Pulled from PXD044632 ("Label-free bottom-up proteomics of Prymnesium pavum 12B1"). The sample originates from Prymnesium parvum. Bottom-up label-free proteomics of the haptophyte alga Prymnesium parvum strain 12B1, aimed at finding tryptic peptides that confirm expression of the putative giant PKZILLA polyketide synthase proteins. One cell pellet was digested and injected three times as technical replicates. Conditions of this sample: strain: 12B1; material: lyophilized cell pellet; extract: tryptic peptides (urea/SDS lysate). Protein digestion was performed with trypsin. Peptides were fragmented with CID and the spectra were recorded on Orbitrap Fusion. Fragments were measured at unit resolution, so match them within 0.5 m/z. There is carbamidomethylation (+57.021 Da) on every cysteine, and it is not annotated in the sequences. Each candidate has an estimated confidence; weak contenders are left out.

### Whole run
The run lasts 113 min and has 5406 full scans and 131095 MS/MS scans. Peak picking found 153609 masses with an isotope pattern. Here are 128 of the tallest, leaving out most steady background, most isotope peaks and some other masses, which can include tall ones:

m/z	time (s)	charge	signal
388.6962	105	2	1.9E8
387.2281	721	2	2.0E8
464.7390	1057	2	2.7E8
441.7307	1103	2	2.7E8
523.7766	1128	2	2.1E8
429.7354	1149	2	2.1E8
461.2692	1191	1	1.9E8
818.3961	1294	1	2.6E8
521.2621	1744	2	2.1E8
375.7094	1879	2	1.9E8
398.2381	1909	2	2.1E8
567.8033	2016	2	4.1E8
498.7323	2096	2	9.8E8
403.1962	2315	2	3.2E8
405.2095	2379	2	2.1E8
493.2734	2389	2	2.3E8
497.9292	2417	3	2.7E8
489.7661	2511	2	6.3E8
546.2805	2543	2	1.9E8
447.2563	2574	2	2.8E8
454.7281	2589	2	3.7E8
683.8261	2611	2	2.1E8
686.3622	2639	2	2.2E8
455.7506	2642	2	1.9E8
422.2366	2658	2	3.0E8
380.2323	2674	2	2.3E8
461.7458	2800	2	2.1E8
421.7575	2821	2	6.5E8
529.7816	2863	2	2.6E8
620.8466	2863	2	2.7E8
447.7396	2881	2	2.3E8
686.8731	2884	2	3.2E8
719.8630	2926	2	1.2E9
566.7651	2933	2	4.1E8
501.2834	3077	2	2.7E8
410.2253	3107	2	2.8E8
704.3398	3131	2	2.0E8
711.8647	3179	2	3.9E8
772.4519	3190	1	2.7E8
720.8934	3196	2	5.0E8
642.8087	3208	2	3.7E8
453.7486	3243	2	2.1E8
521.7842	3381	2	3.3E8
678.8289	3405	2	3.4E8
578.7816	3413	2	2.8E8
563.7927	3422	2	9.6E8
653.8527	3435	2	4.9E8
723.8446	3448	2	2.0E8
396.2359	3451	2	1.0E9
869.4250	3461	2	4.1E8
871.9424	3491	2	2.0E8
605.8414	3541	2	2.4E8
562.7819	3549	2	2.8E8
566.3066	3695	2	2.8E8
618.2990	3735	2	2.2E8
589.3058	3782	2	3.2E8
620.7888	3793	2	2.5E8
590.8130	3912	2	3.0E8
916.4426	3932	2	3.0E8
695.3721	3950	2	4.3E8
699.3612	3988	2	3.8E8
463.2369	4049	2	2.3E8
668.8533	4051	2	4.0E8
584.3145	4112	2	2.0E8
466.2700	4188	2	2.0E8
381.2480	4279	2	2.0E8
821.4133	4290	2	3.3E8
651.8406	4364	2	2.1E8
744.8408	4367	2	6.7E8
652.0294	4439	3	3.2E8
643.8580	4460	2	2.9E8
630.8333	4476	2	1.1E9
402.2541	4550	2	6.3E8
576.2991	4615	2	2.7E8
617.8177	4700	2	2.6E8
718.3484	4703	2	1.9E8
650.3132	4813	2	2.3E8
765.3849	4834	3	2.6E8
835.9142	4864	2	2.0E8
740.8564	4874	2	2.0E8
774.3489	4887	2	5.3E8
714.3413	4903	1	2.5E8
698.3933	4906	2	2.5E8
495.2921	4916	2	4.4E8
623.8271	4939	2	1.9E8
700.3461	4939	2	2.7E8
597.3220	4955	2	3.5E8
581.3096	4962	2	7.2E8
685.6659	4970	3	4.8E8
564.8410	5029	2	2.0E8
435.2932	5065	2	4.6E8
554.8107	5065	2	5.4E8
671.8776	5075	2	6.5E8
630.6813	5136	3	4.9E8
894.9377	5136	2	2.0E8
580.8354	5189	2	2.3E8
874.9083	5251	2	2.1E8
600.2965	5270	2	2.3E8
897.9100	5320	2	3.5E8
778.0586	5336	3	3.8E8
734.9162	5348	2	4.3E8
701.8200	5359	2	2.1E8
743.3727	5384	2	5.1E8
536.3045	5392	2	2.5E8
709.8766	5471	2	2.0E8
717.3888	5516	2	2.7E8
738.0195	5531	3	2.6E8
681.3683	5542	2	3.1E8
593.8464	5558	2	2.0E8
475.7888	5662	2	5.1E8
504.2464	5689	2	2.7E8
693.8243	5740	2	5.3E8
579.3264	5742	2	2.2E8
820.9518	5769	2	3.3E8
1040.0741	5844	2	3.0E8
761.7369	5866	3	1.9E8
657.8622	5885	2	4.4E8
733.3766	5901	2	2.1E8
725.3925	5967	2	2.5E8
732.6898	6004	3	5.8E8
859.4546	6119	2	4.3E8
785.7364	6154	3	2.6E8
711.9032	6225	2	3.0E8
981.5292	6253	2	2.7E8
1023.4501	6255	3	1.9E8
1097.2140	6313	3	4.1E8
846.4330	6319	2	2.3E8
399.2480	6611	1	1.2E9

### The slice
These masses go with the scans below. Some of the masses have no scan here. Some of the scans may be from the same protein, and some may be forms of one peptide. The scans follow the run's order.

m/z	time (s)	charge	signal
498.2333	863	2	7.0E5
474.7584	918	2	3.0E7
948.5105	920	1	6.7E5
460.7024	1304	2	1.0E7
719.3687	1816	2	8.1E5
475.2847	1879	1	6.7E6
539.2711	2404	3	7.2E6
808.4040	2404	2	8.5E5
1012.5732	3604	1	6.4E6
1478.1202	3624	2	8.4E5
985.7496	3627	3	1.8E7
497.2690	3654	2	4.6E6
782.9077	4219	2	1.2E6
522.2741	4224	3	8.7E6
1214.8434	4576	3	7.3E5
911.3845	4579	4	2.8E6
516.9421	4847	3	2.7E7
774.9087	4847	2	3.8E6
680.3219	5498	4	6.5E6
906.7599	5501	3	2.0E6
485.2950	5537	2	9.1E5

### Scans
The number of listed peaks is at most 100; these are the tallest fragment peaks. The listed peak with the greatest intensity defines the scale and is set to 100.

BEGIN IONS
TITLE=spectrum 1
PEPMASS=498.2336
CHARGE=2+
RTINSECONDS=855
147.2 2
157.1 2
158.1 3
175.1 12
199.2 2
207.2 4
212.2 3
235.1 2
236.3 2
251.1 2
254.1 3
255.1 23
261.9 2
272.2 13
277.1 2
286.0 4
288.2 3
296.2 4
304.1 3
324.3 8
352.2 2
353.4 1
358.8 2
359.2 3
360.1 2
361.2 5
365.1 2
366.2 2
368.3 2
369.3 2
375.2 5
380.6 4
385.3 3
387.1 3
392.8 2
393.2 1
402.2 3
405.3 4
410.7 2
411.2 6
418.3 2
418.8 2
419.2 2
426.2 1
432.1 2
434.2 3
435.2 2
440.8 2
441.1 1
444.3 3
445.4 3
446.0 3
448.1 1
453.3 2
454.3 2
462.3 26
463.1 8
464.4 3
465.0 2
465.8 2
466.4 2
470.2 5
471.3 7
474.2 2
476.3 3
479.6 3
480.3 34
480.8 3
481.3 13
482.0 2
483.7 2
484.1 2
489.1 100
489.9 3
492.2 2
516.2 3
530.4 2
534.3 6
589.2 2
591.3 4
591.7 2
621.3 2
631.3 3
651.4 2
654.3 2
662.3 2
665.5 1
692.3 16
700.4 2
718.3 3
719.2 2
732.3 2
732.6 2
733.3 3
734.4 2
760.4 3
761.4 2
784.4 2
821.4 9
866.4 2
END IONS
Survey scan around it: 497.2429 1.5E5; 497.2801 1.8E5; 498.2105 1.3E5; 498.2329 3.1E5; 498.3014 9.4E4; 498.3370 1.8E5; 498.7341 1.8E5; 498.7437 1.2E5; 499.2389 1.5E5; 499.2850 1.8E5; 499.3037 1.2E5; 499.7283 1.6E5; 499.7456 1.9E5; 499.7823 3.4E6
Marked peaks: y2 (288.2), y3 (375.2), y4 (462.3), y5 (591.3), y6 (692.3), y7 (821.4), b3 (304.1), b4 (405.3), b5 (534.3), b6 (621.3), y4-H2O (444.3), b4-H2O (387.1), b5-H2O (516.2), b2 or y1 (175.1), parent-H2O²⁺ (489.1), y4+i (463.1)
Peptide: SSETESSLR
Confidence in the match: 99%
Source protein: Uncharacterized protein (AB1Y20_023639, A0AB34JE98)

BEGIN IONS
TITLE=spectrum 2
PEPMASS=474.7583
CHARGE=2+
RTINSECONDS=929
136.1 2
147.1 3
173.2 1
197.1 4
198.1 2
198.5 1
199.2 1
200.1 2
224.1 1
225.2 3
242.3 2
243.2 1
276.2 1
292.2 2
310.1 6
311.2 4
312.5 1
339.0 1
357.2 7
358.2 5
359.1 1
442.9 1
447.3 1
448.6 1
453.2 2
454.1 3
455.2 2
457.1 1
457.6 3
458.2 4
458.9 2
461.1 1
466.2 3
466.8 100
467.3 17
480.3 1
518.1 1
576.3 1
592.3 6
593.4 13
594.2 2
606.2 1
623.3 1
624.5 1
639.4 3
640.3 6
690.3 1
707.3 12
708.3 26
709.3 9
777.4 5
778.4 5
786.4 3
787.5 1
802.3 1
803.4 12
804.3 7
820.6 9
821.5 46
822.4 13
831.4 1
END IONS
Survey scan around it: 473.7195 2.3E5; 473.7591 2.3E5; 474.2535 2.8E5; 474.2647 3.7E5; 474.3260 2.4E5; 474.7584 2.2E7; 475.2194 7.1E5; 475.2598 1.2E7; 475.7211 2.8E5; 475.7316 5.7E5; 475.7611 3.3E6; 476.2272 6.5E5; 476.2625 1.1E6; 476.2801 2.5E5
Marked peaks: y1 (147.1), y2 (310.1), y5 (592.3), y6 (707.3), y7 (820.6), b3 (357.2), b6 (639.4), y2-H2O (292.2), y7-NH3 (803.4), b2-NH3 (225.2), y7-NH3+i (804.3)
Peptide: KIDNPAYK
Confidence in the match: 99%
Source protein: Calreticulin (AB1Y20_008697, A0AB34IS83)

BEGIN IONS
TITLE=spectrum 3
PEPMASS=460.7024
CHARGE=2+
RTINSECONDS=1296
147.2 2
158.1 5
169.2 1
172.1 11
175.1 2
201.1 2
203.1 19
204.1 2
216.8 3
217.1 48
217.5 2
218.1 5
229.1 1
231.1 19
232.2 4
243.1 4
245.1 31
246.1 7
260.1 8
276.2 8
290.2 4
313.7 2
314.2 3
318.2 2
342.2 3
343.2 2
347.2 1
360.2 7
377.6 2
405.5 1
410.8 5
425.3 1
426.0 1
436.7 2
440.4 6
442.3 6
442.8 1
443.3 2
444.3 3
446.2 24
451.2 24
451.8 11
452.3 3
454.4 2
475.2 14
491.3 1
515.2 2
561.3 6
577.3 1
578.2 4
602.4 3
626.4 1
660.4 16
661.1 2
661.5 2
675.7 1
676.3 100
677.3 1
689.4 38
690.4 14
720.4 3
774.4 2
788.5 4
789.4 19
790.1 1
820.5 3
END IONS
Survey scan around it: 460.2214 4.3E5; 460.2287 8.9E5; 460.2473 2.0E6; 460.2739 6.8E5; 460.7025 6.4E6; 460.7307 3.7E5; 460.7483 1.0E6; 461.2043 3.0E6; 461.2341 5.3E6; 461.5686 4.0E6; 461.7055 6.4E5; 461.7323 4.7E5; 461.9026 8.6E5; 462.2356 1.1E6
Marked peaks: y1 (147.2), y4 (446.2), y5 (561.3), y6 (676.3), y7 (789.4), b2 (245.1), b3 (360.2), b4 (475.2), b3-H2O (342.2), a2 (217.1), parent-H2O²⁺ (451.8), y6+i (677.3)
Peptide: MIDDPSDK
Confidence in the match: 80%
Not ruled out: something else (prob. 20%)
Source protein: Calreticulin (AB1Y20_008697, A0AB34IS83), if the peptide is right

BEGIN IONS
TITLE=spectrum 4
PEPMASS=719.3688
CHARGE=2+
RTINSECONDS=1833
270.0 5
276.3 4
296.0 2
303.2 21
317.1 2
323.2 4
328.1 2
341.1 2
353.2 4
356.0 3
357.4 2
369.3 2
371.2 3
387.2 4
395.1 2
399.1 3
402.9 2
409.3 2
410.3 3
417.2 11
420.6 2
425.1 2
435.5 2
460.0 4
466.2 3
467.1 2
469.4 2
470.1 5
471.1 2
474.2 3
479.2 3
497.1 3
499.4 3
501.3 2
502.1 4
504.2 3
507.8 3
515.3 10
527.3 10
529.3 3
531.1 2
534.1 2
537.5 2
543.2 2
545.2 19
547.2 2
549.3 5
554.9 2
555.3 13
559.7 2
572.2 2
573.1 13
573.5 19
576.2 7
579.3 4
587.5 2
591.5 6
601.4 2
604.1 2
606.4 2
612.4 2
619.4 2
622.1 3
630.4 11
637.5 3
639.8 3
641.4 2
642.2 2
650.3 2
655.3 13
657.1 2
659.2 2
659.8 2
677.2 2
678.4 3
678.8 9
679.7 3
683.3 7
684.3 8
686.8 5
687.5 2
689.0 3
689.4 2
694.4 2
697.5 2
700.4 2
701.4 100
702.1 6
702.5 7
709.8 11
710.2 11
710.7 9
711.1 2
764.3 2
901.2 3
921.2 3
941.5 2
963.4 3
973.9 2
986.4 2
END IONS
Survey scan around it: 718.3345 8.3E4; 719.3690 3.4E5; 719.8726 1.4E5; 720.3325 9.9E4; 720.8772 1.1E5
Marked peaks: none made
Peptide: no confident match

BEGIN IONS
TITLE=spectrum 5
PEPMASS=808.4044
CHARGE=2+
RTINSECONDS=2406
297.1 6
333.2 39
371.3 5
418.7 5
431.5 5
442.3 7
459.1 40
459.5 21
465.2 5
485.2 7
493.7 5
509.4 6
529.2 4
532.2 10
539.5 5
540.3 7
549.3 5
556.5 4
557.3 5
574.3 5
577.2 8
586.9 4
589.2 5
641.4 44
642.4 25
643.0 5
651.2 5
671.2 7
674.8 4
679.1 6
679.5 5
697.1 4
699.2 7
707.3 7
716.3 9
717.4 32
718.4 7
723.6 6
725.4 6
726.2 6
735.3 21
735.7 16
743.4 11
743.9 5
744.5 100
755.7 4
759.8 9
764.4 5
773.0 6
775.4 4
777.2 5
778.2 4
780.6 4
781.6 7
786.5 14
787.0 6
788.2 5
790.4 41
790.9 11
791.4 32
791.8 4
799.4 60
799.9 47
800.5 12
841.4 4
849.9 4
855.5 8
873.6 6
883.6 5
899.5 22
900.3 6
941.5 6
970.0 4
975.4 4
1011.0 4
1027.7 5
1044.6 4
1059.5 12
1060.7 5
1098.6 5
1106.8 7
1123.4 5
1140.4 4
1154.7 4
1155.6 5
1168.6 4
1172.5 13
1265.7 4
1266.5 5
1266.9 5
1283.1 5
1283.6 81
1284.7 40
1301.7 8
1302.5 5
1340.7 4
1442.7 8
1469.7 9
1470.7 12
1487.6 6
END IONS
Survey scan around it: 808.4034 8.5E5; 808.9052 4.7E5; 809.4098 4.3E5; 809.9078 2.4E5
Marked peaks: y3 (333.2), y7 (717.4), y9 (1059.5), y10 (1172.5), y11 (1301.7), y12²⁺ (716.3), y13²⁺ (744.5), b5 (557.3), b6 (743.4), b7 (899.5), b10 (1168.6), b11 (1283.6), b12 (1340.7), b13 (1469.7), y8-H2O (855.5), y10-H2O (1154.7), y10-NH3 (1155.6), y13-NH3 (1470.7), b3-H2O (297.1), b5-NH3 (540.3), b6-H2O (725.4), b11-NH3 (1266.5), b13²⁺ or y13-H2O²⁺ (735.3), parent-H2O²⁺ (799.4), y7+i (718.4), b7+i (900.3), y9+i (1060.7), b11+i (1284.7), y11+i (1302.5)
Peptide: KGEELWRPTADGEK
Confidence in the match: 99%
Source protein: Calreticulin (AB1Y20_008697, A0AB34IS83)

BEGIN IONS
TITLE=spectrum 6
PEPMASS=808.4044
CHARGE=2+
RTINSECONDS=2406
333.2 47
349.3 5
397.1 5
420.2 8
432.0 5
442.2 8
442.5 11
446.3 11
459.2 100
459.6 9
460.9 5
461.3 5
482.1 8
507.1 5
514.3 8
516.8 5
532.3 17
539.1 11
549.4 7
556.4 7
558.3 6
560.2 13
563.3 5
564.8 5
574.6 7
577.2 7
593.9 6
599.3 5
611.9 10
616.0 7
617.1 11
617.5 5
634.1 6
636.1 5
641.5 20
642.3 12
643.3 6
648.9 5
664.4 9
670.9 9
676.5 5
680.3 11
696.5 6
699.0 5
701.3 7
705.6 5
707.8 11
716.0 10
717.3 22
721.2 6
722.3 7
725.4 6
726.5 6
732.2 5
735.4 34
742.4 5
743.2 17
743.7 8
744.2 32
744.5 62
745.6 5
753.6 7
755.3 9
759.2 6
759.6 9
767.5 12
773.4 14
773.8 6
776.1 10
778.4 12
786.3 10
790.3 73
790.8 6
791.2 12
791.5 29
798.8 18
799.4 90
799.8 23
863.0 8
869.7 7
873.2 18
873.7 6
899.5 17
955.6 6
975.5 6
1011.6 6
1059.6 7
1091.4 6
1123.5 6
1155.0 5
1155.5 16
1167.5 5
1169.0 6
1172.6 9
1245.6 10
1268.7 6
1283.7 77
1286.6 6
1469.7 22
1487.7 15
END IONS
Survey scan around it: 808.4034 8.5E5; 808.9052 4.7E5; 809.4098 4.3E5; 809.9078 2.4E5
Same precursor as scan 5 and at about the same time. Shared peaks include scan 5's b11, b13, y3, y7, y9, y10, y12²⁺ and y13²⁺.
Marked peaks: y3 (333.2), y7 (717.3), y9 (1059.6), y10 (1172.6), y12²⁺ (716.0), y13 (1487.7), y13²⁺ (744.5), b7 (899.5), b11 (1283.7), b12²⁺ (670.9), b13 (1469.7), y10-NH3 (1155.5), b6-H2O (725.4), b13²⁺ or y13-H2O²⁺ (735.4), parent-H2O²⁺ (799.4)
Peptide: KGEELWRPTADGEK
Confidence in the match: 99%
Source protein: Calreticulin (AB1Y20_008697, A0AB34IS83)

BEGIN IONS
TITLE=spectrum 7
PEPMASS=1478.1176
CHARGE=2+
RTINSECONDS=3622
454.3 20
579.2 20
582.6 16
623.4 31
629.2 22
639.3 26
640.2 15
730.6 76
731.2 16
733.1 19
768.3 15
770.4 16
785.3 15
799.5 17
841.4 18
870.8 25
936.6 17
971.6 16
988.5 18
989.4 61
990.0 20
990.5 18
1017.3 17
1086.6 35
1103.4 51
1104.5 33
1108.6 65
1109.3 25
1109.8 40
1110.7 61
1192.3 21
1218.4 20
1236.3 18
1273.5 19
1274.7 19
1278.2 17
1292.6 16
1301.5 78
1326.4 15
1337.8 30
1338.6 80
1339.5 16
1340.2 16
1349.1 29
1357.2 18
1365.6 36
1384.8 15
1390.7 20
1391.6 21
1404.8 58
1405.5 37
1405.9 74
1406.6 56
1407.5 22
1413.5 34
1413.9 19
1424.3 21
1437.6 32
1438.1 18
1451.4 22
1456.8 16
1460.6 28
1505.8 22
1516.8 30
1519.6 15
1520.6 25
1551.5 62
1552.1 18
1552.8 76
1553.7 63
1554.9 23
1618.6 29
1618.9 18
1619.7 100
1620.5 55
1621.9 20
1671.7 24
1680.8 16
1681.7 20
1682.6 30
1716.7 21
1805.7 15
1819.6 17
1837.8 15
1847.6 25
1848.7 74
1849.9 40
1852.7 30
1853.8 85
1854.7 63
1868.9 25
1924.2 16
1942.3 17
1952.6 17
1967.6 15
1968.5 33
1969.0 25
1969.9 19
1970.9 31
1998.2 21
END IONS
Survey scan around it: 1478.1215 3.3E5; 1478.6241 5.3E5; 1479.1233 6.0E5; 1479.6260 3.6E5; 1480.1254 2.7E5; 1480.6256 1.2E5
Marked peaks: y6 (730.6), y8 (988.5), y9 (1103.4), y10 (1218.4), y12 (1404.8), y13 (1519.6), y14 (1618.6), y16 (1847.6), b6 (639.3), b7 (768.3), b9 (936.6), b11 (1108.6), b13 (1337.8), b15 (1551.5), b16 (1680.8), b18 (1852.7), y8-NH3 (971.6), y15-NH3 (1716.7), y9+i (1104.5), b16+i (1681.7)
Peptide: LNKPADEPAGDNDVDEGDDEEPEKDEL
Confidence in the match: 90%
Source protein: Calreticulin (AB1Y20_008697, A0AB34IS83)

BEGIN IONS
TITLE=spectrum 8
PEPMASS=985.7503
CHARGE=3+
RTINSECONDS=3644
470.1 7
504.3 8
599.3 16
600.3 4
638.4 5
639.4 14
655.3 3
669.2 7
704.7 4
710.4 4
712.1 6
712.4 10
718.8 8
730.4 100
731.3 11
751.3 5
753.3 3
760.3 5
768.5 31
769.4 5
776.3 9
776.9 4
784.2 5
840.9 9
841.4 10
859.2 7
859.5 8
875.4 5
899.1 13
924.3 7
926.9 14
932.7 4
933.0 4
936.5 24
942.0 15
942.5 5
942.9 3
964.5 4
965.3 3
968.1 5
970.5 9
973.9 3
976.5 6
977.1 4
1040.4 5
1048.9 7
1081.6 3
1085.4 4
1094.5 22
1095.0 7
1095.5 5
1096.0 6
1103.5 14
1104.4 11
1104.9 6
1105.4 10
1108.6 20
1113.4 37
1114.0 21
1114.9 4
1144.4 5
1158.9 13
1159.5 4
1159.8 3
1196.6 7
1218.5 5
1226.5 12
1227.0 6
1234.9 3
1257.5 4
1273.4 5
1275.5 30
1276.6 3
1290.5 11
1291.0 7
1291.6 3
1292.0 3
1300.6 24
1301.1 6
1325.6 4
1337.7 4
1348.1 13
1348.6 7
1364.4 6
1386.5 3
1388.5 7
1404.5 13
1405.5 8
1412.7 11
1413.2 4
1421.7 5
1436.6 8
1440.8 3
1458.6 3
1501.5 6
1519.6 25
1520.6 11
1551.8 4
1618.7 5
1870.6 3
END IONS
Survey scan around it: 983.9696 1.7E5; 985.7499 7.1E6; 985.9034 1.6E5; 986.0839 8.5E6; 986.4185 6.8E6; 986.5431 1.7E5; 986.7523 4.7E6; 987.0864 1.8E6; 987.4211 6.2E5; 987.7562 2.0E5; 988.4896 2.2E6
The same neutral mass as scan 7, in a different charge state and at about the same time. Recurring here: scan 7's b13, b15, y6, y9, y10, y12, y13 and y14.
Marked peaks: y4 (504.3), y6 (730.4), y7 (859.5), y9 (1103.5), y10 (1218.5), y11 (1275.5), y12 (1404.5), y13 (1519.6), y13²⁺ (760.3), y14 (1618.7), y20²⁺ (1094.5), y21²⁺ (1158.9), y24²⁺ (1300.6), y26²⁺ (1421.7), b6 (639.4), b7 (768.5), b9 (936.5), b11 (1108.6), b13 (1337.7), b14 (1436.6), b15 (1551.8), b15²⁺ (776.3), b16²⁺ (840.9), b18²⁺ (926.9), b20²⁺ (1048.9), b21²⁺ (1113.4), b23²⁺ (1226.5), b24²⁺ (1290.5), b25²⁺ (1348.1), b25³⁺ (899.1), y6-H2O (712.4), y8-H2O (970.5), y11-H2O (1257.5), b10-NH3 (976.5), b26²⁺ or y26-H2O²⁺ (1412.7), y6+i (731.3), b7+i (769.4), y9+i (1104.4), y11+i (1276.6), y12+i (1405.5), y13+i (1520.6)
Peptide: LNKPADEPAGDNDVDEGDDEEPEKDEL
Confidence in the match: 99%
Source protein: Calreticulin (AB1Y20_008697, A0AB34IS83)

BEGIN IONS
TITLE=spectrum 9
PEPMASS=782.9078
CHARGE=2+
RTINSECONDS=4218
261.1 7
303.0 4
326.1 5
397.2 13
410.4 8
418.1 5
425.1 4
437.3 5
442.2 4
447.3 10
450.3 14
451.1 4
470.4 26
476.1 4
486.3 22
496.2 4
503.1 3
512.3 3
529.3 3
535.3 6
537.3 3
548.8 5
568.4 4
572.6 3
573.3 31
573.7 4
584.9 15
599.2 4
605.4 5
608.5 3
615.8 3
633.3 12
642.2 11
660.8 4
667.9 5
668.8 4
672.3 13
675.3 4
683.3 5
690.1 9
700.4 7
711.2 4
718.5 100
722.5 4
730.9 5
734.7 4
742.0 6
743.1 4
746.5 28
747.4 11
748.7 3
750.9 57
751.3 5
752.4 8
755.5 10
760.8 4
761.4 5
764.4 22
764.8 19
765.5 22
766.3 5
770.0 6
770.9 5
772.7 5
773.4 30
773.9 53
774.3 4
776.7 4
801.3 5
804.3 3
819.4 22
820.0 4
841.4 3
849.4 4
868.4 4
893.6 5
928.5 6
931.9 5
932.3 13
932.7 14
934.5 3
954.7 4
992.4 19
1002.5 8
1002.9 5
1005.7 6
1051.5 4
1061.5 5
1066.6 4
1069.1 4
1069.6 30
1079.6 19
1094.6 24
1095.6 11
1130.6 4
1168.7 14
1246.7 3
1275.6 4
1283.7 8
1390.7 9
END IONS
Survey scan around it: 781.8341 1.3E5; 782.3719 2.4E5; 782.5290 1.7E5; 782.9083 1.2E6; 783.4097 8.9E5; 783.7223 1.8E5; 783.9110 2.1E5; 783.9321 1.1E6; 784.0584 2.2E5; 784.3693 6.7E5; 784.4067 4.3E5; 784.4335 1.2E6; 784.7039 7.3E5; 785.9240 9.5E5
Marked peaks: y4 (486.3), y5 (573.3), y6 (672.3), y7 (819.4), y8 (932.7), y9 (1069.6), y9²⁺ (535.3), y10 (1168.7), y10²⁺ (584.9), y11 (1283.7), y11²⁺ (642.2), b4 (397.2), b5 (496.2), b6 (633.3), b7 (746.5), b8²⁺ (447.3), b9 (992.4), b10 (1079.6), b12 (1275.6), b13 (1390.7), y12-H2O²⁺ (690.1), b10-H2O (1061.5), a6 (605.4), a7 (718.5), parent-H2O²⁺ (773.9), b7+i (747.4)
Peptide: APIDVHLM[+15.9949]VSPVDR
Confidence in the match: 99%
Source protein: Ribulose-phosphate 3-epimerase (AB1Y20_005397, A0AB34J6E3)

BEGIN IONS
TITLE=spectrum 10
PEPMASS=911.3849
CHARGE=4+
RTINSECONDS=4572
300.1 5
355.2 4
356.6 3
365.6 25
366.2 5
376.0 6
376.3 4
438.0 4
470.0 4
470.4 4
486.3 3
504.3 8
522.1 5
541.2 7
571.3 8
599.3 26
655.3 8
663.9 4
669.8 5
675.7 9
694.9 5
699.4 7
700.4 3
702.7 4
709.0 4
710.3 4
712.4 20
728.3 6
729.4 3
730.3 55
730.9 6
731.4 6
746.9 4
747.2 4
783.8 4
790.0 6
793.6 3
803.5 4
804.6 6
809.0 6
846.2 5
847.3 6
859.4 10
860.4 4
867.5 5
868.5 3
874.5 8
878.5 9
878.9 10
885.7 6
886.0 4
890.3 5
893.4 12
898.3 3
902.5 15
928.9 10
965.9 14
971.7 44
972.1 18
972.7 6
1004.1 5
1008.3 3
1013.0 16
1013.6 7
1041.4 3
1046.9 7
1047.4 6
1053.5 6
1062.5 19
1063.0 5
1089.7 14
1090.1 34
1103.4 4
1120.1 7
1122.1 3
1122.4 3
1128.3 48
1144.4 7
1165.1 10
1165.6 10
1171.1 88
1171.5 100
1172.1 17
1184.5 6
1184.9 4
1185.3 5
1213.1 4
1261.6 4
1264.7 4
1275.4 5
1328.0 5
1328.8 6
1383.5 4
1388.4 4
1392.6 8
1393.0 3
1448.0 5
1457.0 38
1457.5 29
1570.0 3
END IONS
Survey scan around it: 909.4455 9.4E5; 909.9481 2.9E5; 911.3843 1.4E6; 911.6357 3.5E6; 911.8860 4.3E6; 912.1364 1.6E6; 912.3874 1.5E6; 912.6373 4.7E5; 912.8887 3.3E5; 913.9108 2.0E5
Against scan 8, this peptide measures about 687.28 Da heavier. Recurring here: scan 8's y4, y6, y7, y9 and y11. Shifted by that mass, divided by the ion's charge: that scan's b15²⁺ to 1120.1 (b20²⁺ here), b16²⁺ to 1184.5 (b21²⁺ here), b20²⁺ to 1392.6 (b25²⁺ here), b21²⁺ to 1457.0 (b26²⁺ here), b25³⁺ to 1128.3 (b30³⁺ here).
Marked peaks: y3 (376.0), y4 (504.3), y6 (730.3), y6²⁺ (365.6), y7 (859.4), y9 (1103.4), y11 (1275.4), b16³⁺ (599.3), b18²⁺ (1013.0), b18³⁺ (675.7), b19²⁺ (1062.5), b20²⁺ (1120.1), b21²⁺ (1184.5), b22²⁺ (1213.1), b24²⁺ (1328.0), b25²⁺ (1392.6), b25³⁺ (928.9), b26²⁺ (1457.0), b26³⁺ (971.7), b29³⁺ (1090.1), b30³⁺ (1128.3), b31³⁺ (1171.5), y6-H2O (712.4), y7+i (860.4)
Peptide: EEWDKLNKPADEPAGDNDVDEGDDEEPEKDEL
Confidence in the match: 99%
Source protein: Calreticulin (AB1Y20_008697, A0AB34IS83)

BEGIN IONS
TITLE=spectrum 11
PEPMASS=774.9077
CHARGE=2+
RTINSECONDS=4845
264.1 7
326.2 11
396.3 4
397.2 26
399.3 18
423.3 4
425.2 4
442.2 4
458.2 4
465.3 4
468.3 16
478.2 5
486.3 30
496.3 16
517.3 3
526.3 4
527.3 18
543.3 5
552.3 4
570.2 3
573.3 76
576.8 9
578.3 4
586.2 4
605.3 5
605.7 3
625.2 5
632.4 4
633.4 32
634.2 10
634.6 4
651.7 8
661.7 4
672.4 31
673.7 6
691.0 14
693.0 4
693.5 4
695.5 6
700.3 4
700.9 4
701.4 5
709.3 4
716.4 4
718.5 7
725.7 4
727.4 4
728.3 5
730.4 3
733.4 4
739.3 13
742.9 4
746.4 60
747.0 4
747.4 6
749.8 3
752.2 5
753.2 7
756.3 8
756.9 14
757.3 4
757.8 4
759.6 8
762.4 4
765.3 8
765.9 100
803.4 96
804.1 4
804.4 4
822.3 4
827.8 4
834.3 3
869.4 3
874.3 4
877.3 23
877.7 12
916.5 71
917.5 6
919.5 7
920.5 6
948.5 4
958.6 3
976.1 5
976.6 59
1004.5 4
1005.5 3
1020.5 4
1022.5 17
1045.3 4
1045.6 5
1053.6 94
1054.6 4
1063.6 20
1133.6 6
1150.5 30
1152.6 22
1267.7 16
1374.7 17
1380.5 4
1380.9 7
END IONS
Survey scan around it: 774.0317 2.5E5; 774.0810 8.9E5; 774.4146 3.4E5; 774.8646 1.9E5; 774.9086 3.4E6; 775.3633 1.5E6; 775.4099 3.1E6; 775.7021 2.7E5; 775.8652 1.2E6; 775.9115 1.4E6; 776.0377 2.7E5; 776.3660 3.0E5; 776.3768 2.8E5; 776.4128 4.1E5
Relative to scan 9, the neutral mass is about 16.00 Da lighter. Recurring here: that scan's b4, b5, b6, b7, y4, y5 and y6. Moved by the same mass: that scan's b9 to 976.6, b10 to 1063.6, b13 to 1374.7, y7 to 803.4, y8 to 916.5.
Marked peaks: y4 (486.3), y5 (573.3), y6 (672.4), y7 (803.4), y8 (916.5), y9 (1053.6), y9²⁺ (527.3), y10 (1152.6), y10²⁺ (576.8), y11 (1267.7), y12²⁺ (691.0), y13²⁺ (739.3), b4 (397.2), b5 (496.3), b6 (633.4), b7 (746.4), b8 (877.3), b9 (976.6), b10 (1063.6), b13 (1374.7), b3-H2O (264.1), b5-H2O (478.2), b10-H2O (1045.6), a6 (605.3), a9 (948.5), a5 or y4-H2O (468.3), parent-H2O²⁺ (765.9), b6+i (634.2), y8+i (917.5), y9+i (1054.6)
Peptide: APIDVHLMVSPVDR
Confidence in the match: 99%
Source protein: Ribulose-phosphate 3-epimerase (AB1Y20_005397, A0AB34J6E3)

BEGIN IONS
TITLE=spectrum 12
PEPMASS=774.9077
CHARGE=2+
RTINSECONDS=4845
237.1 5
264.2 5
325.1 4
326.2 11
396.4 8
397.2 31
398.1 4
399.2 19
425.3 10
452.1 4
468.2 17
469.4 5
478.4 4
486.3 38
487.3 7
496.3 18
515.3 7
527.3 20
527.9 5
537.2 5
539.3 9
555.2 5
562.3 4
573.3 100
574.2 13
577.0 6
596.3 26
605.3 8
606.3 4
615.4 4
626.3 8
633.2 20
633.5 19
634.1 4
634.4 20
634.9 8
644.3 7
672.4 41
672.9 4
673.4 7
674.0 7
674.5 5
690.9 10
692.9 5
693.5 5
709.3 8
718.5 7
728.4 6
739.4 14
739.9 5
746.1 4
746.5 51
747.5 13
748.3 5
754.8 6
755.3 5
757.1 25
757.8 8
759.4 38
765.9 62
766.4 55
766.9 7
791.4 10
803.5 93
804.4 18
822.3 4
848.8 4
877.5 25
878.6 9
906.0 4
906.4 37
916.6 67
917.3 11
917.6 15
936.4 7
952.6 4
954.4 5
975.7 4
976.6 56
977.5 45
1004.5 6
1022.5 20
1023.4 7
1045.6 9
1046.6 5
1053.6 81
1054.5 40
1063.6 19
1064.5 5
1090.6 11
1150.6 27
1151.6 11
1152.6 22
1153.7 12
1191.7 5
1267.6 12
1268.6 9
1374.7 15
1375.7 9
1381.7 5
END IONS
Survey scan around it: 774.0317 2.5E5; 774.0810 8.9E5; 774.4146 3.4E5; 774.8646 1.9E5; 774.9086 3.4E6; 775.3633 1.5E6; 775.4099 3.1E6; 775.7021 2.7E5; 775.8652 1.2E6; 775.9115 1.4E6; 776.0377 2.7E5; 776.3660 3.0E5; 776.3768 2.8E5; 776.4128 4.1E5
Same precursor as scan 11 and at about the same time. The peaks in common include scan 11's y8, y9, y9²⁺, y10, y10²⁺, y11, y12²⁺ and y13²⁺.
Marked peaks: y4 (486.3), y5 (573.3), y6 (672.4), y7 (803.5), y8 (916.6), y9 (1053.6), y9²⁺ (527.3), y10 (1152.6), y10²⁺ (577.0), y11 (1267.6), y11²⁺ (634.4), y12²⁺ (690.9), y13²⁺ (739.4), b4 (397.2), b5 (496.3), b7 (746.5), b8 (877.5), b9 (976.6), b10 (1063.6), b13 (1374.7), y5-H2O (555.2), b3-H2O (264.2), b6-H2O (615.4), b7-H2O (728.4), b10-H2O (1045.6), a6 (605.3), a7 (718.5), y4-H2O or a5 (468.2), parent-H2O²⁺ (765.9), b4+i (398.1), y4+i (487.3), y5+i (574.2), b7+i (747.5), y7+i (804.4), b8+i (878.6), b10-H2O+i (1046.6), y9+i (1054.5), b10+i (1064.5), y10+i (1153.7), y11+i (1268.6), b13+i (1375.7)
Peptide: APIDVHLMVSPVDR
Confidence in the match: 99%
Source protein: Ribulose-phosphate 3-epimerase (AB1Y20_005397, A0AB34J6E3)

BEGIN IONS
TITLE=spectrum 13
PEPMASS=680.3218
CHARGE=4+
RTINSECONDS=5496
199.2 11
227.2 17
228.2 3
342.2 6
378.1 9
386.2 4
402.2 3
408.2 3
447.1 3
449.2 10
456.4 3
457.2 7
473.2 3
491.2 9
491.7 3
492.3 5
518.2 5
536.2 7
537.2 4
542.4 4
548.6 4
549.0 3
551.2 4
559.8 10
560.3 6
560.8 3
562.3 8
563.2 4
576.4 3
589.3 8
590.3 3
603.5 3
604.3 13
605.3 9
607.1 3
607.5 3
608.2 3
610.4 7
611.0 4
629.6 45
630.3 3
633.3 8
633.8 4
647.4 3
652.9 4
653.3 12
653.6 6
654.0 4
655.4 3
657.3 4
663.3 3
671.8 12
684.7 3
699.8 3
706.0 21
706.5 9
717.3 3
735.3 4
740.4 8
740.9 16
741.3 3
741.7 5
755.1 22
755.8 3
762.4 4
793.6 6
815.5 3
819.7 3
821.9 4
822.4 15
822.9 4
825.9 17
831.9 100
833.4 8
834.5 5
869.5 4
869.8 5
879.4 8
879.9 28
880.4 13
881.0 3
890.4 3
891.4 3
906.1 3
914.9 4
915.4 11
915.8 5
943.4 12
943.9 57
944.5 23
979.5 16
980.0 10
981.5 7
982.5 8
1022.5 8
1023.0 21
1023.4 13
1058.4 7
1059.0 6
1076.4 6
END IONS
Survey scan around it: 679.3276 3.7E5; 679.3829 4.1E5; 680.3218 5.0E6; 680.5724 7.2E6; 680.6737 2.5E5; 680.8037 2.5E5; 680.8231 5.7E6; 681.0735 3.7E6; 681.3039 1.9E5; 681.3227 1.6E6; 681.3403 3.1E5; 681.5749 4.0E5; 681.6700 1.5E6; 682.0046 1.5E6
Marked peaks: y9 (981.5), y9²⁺ (491.2), y10²⁺ (559.8), y11²⁺ (633.3), y13²⁺ (740.4), y15²⁺ (879.9), y16²⁺ (915.4), y17²⁺ (943.9), y17³⁺ (629.6), y18²⁺ (979.5), y18³⁺ (653.3), y19²⁺ (1023.0), y20³⁺ (706.0), b2 (227.2), b3 (342.2), b4 (457.2), b5 (604.3), b7 (762.4), b8 (833.4), b9 (890.4), b11 (1076.4), a2 (199.2), y7 or y21³⁺ (755.1), b8+i (834.5)
Peptide: IIDDFASAGADYITFHPEATGHVDR
Confidence in the match: 99%
Source protein: Ribulose-phosphate 3-epimerase (AB1Y20_005397, A0AB34J6E3)

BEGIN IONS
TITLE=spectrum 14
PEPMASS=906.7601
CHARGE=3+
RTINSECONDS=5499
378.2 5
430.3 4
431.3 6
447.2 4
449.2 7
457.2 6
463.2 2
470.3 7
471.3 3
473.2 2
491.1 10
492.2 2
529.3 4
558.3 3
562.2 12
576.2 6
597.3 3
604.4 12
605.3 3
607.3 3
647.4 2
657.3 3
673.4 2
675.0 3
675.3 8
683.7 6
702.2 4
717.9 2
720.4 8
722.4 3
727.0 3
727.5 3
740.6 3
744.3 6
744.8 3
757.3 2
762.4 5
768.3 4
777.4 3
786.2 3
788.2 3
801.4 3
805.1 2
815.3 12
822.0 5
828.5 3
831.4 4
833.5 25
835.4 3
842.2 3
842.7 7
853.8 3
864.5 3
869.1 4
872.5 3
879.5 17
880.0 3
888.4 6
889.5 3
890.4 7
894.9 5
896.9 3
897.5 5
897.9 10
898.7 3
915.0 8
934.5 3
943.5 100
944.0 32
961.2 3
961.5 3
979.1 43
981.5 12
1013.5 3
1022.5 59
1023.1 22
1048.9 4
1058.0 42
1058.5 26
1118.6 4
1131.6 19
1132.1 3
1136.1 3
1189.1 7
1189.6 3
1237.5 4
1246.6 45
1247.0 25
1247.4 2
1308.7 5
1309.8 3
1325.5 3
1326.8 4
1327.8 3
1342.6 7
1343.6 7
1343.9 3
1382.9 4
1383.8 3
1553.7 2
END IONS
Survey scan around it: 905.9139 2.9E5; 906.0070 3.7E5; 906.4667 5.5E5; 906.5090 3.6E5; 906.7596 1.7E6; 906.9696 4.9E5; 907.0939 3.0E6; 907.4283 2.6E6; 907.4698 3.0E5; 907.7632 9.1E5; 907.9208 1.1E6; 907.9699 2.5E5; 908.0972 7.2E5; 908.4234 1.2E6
The same neutral mass as scan 13, at another charge and at about the same time. Shared peaks include that scan's b9, y9, y9²⁺, y15²⁺, y16²⁺, y17²⁺, y18²⁺ and y19²⁺.
Marked peaks: y9 (981.5), y9²⁺ (491.1), y10 (1118.6), y14²⁺ (822.0), y15²⁺ (879.5), y16²⁺ (915.0), y17²⁺ (943.5), y18²⁺ (979.1), y19²⁺ (1022.5), y20²⁺ (1058.0), y21²⁺ (1131.6), y22²⁺ (1189.1), y23²⁺ (1246.6), b4 (457.2), b5 (604.4), b6 (675.3), b7 (762.4), b8 (833.5), b9 (890.4), b10 (961.5), b6-H2O (657.3), b7-H2O (744.3), b8-H2O (815.3), b5+i (605.3)
Peptide: IIDDFASAGADYITFHPEATGHVDR
Confidence in the match: 99%
Source protein: Ribulose-phosphate 3-epimerase (AB1Y20_005397, A0AB34J6E3)

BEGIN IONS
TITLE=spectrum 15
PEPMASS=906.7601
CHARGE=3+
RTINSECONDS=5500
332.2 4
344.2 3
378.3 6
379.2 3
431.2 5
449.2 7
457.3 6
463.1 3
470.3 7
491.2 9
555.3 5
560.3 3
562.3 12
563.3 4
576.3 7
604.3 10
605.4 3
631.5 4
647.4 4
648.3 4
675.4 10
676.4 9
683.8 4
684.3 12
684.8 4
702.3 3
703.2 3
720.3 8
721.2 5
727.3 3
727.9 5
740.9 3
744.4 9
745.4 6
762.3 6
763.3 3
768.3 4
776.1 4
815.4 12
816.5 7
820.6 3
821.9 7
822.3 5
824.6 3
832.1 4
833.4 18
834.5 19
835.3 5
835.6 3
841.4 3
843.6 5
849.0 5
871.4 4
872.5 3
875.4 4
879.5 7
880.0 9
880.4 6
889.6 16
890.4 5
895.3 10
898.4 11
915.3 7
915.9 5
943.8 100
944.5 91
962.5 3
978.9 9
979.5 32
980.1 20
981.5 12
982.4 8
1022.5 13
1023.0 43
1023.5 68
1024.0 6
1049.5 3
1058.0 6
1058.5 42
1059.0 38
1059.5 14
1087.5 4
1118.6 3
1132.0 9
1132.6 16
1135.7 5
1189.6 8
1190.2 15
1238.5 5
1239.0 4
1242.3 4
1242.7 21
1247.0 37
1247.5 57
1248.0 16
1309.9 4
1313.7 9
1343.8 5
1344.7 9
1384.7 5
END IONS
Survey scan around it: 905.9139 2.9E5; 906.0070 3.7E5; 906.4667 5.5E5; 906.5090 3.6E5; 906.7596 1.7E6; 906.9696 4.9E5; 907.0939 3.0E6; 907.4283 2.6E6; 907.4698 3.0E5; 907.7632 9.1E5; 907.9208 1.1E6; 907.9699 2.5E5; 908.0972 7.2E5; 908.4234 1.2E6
Same precursor as scan 14 and at about the same time. Shared peaks include that scan's y14²⁺, y15²⁺, y17²⁺, y18²⁺, y19²⁺, y20²⁺, y21²⁺ and y23²⁺.
Marked peaks: y6 (684.3), y9 (981.5), y9²⁺ (491.2), y10 (1118.6), y12²⁺ (683.8), y14²⁺ (821.9), y15²⁺ (879.5), y17²⁺ (943.8), y18²⁺ (978.9), y19²⁺ (1022.5), y20²⁺ (1058.0), y21²⁺ (1132.0), y23²⁺ (1247.0), b4 (457.3), b5 (604.3), b6 (675.4), b7 (762.3), b8 (833.4), b7-H2O (744.4), b8-H2O (815.4), b5+i (605.4), b7-H2O+i (745.4), b7+i (763.3), b8-H2O+i (816.5)
Peptide: IIDDFASAGADYITFHPEATGHVDR
Confidence in the match: 99%
Source protein: Ribulose-phosphate 3-epimerase (AB1Y20_005397, A0AB34J6E3)

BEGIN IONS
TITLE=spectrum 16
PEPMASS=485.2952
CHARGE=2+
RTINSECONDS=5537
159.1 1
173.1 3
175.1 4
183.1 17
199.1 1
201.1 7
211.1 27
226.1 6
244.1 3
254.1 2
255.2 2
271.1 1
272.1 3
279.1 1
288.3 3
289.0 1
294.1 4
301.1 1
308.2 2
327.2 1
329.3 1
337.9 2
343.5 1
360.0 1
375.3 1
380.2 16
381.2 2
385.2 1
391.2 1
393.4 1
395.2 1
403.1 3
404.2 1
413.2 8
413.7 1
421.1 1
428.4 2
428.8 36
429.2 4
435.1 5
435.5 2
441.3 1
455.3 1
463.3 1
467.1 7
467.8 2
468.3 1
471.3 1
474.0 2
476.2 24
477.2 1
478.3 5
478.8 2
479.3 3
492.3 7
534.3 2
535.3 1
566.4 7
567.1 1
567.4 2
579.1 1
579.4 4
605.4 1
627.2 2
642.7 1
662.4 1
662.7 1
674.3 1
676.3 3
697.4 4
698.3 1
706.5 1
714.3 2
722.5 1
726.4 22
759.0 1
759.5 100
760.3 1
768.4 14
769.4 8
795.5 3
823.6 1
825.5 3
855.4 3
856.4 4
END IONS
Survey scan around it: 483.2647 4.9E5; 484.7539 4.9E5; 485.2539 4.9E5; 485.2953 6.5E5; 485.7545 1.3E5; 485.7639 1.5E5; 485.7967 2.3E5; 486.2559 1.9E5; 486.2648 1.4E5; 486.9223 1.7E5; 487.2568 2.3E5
Marked peaks: y1 (175.1), y2 (288.3), y3 (435.1), y4 (492.3), y7 (759.5), y7²⁺ (380.2), y8 (856.4), y8²⁺ (428.8), b2 (211.1), b5 (478.3), b8 (795.5), a2 (183.1), parent-H2O²⁺ (476.2), y7+i (760.3)
Peptide: LPPGLGFLR
Confidence in the match: 99%
Source protein: Uncharacterized protein (AB1Y20_023639, A0AB34JE98)

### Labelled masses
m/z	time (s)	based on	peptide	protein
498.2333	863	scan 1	SSETESSLR	Uncharacterized protein (A0AB34JE98)
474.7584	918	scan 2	KIDNPAYK	Calreticulin (A0AB34IS83)
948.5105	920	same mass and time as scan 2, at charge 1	KIDNPAYK	Calreticulin (A0AB34IS83)
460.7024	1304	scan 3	MIDDPSDK (uncertain)	Calreticulin (A0AB34IS83), if the peptide is right
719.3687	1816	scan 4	not assigned	-
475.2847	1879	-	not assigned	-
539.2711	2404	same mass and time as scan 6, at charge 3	KGEELWRPTADGEK	Calreticulin (A0AB34IS83)
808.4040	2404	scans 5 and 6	KGEELWRPTADGEK	Calreticulin (A0AB34IS83)
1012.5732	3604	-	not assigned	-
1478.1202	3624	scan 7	LNKPADEPAGDNDVDEGDDEEPEKDEL	Calreticulin (A0AB34IS83)
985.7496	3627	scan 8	LNKPADEPAGDNDVDEGDDEEPEKDEL	Calreticulin (A0AB34IS83)
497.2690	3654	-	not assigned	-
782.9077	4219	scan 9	APIDVHLM[+15.9949]VSPVDR	Ribulose-phosphate 3-epimerase (A0AB34J6E3)
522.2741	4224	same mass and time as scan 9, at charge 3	APIDVHLM[+15.9949]VSPVDR	Ribulose-phosphate 3-epimerase (A0AB34J6E3)
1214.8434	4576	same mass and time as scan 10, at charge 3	EEWDKLNKPADEPAGDNDVDEGDDEEPEKDEL	Calreticulin (A0AB34IS83)
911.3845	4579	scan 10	EEWDKLNKPADEPAGDNDVDEGDDEEPEKDEL	Calreticulin (A0AB34IS83)
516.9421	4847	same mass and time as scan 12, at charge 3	APIDVHLMVSPVDR	Ribulose-phosphate 3-epimerase (A0AB34J6E3)
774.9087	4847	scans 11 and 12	APIDVHLMVSPVDR	Ribulose-phosphate 3-epimerase (A0AB34J6E3)
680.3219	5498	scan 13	IIDDFASAGADYITFHPEATGHVDR	Ribulose-phosphate 3-epimerase (A0AB34J6E3)
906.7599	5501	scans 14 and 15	IIDDFASAGADYITFHPEATGHVDR	Ribulose-phosphate 3-epimerase (A0AB34J6E3)
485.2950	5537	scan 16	LPPGLGFLR	Uncharacterized protein (A0AB34JE98)

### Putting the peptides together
- Scans 1 and 16: 2 peptides of Uncharacterized protein (AB1Y20_023639, A0AB34JE98). These scans cover residues 25-42 of its 183 residues.
- Scans 2, 5, 6, 7, 8 and 10: 4 peptides of Calreticulin (AB1Y20_008697, A0AB34IS83). These scans cover residues 281-288, 343-356 and 360-391 of its 391 residues. Scan 3 may belong here too.
- Scans 9, 11, 12, 13, 14 and 15: 2 peptides of Ribulose-phosphate 3-epimerase (AB1Y20_005397, A0AB34J6E3). These scans cover residues 99-137 of its 259 residues.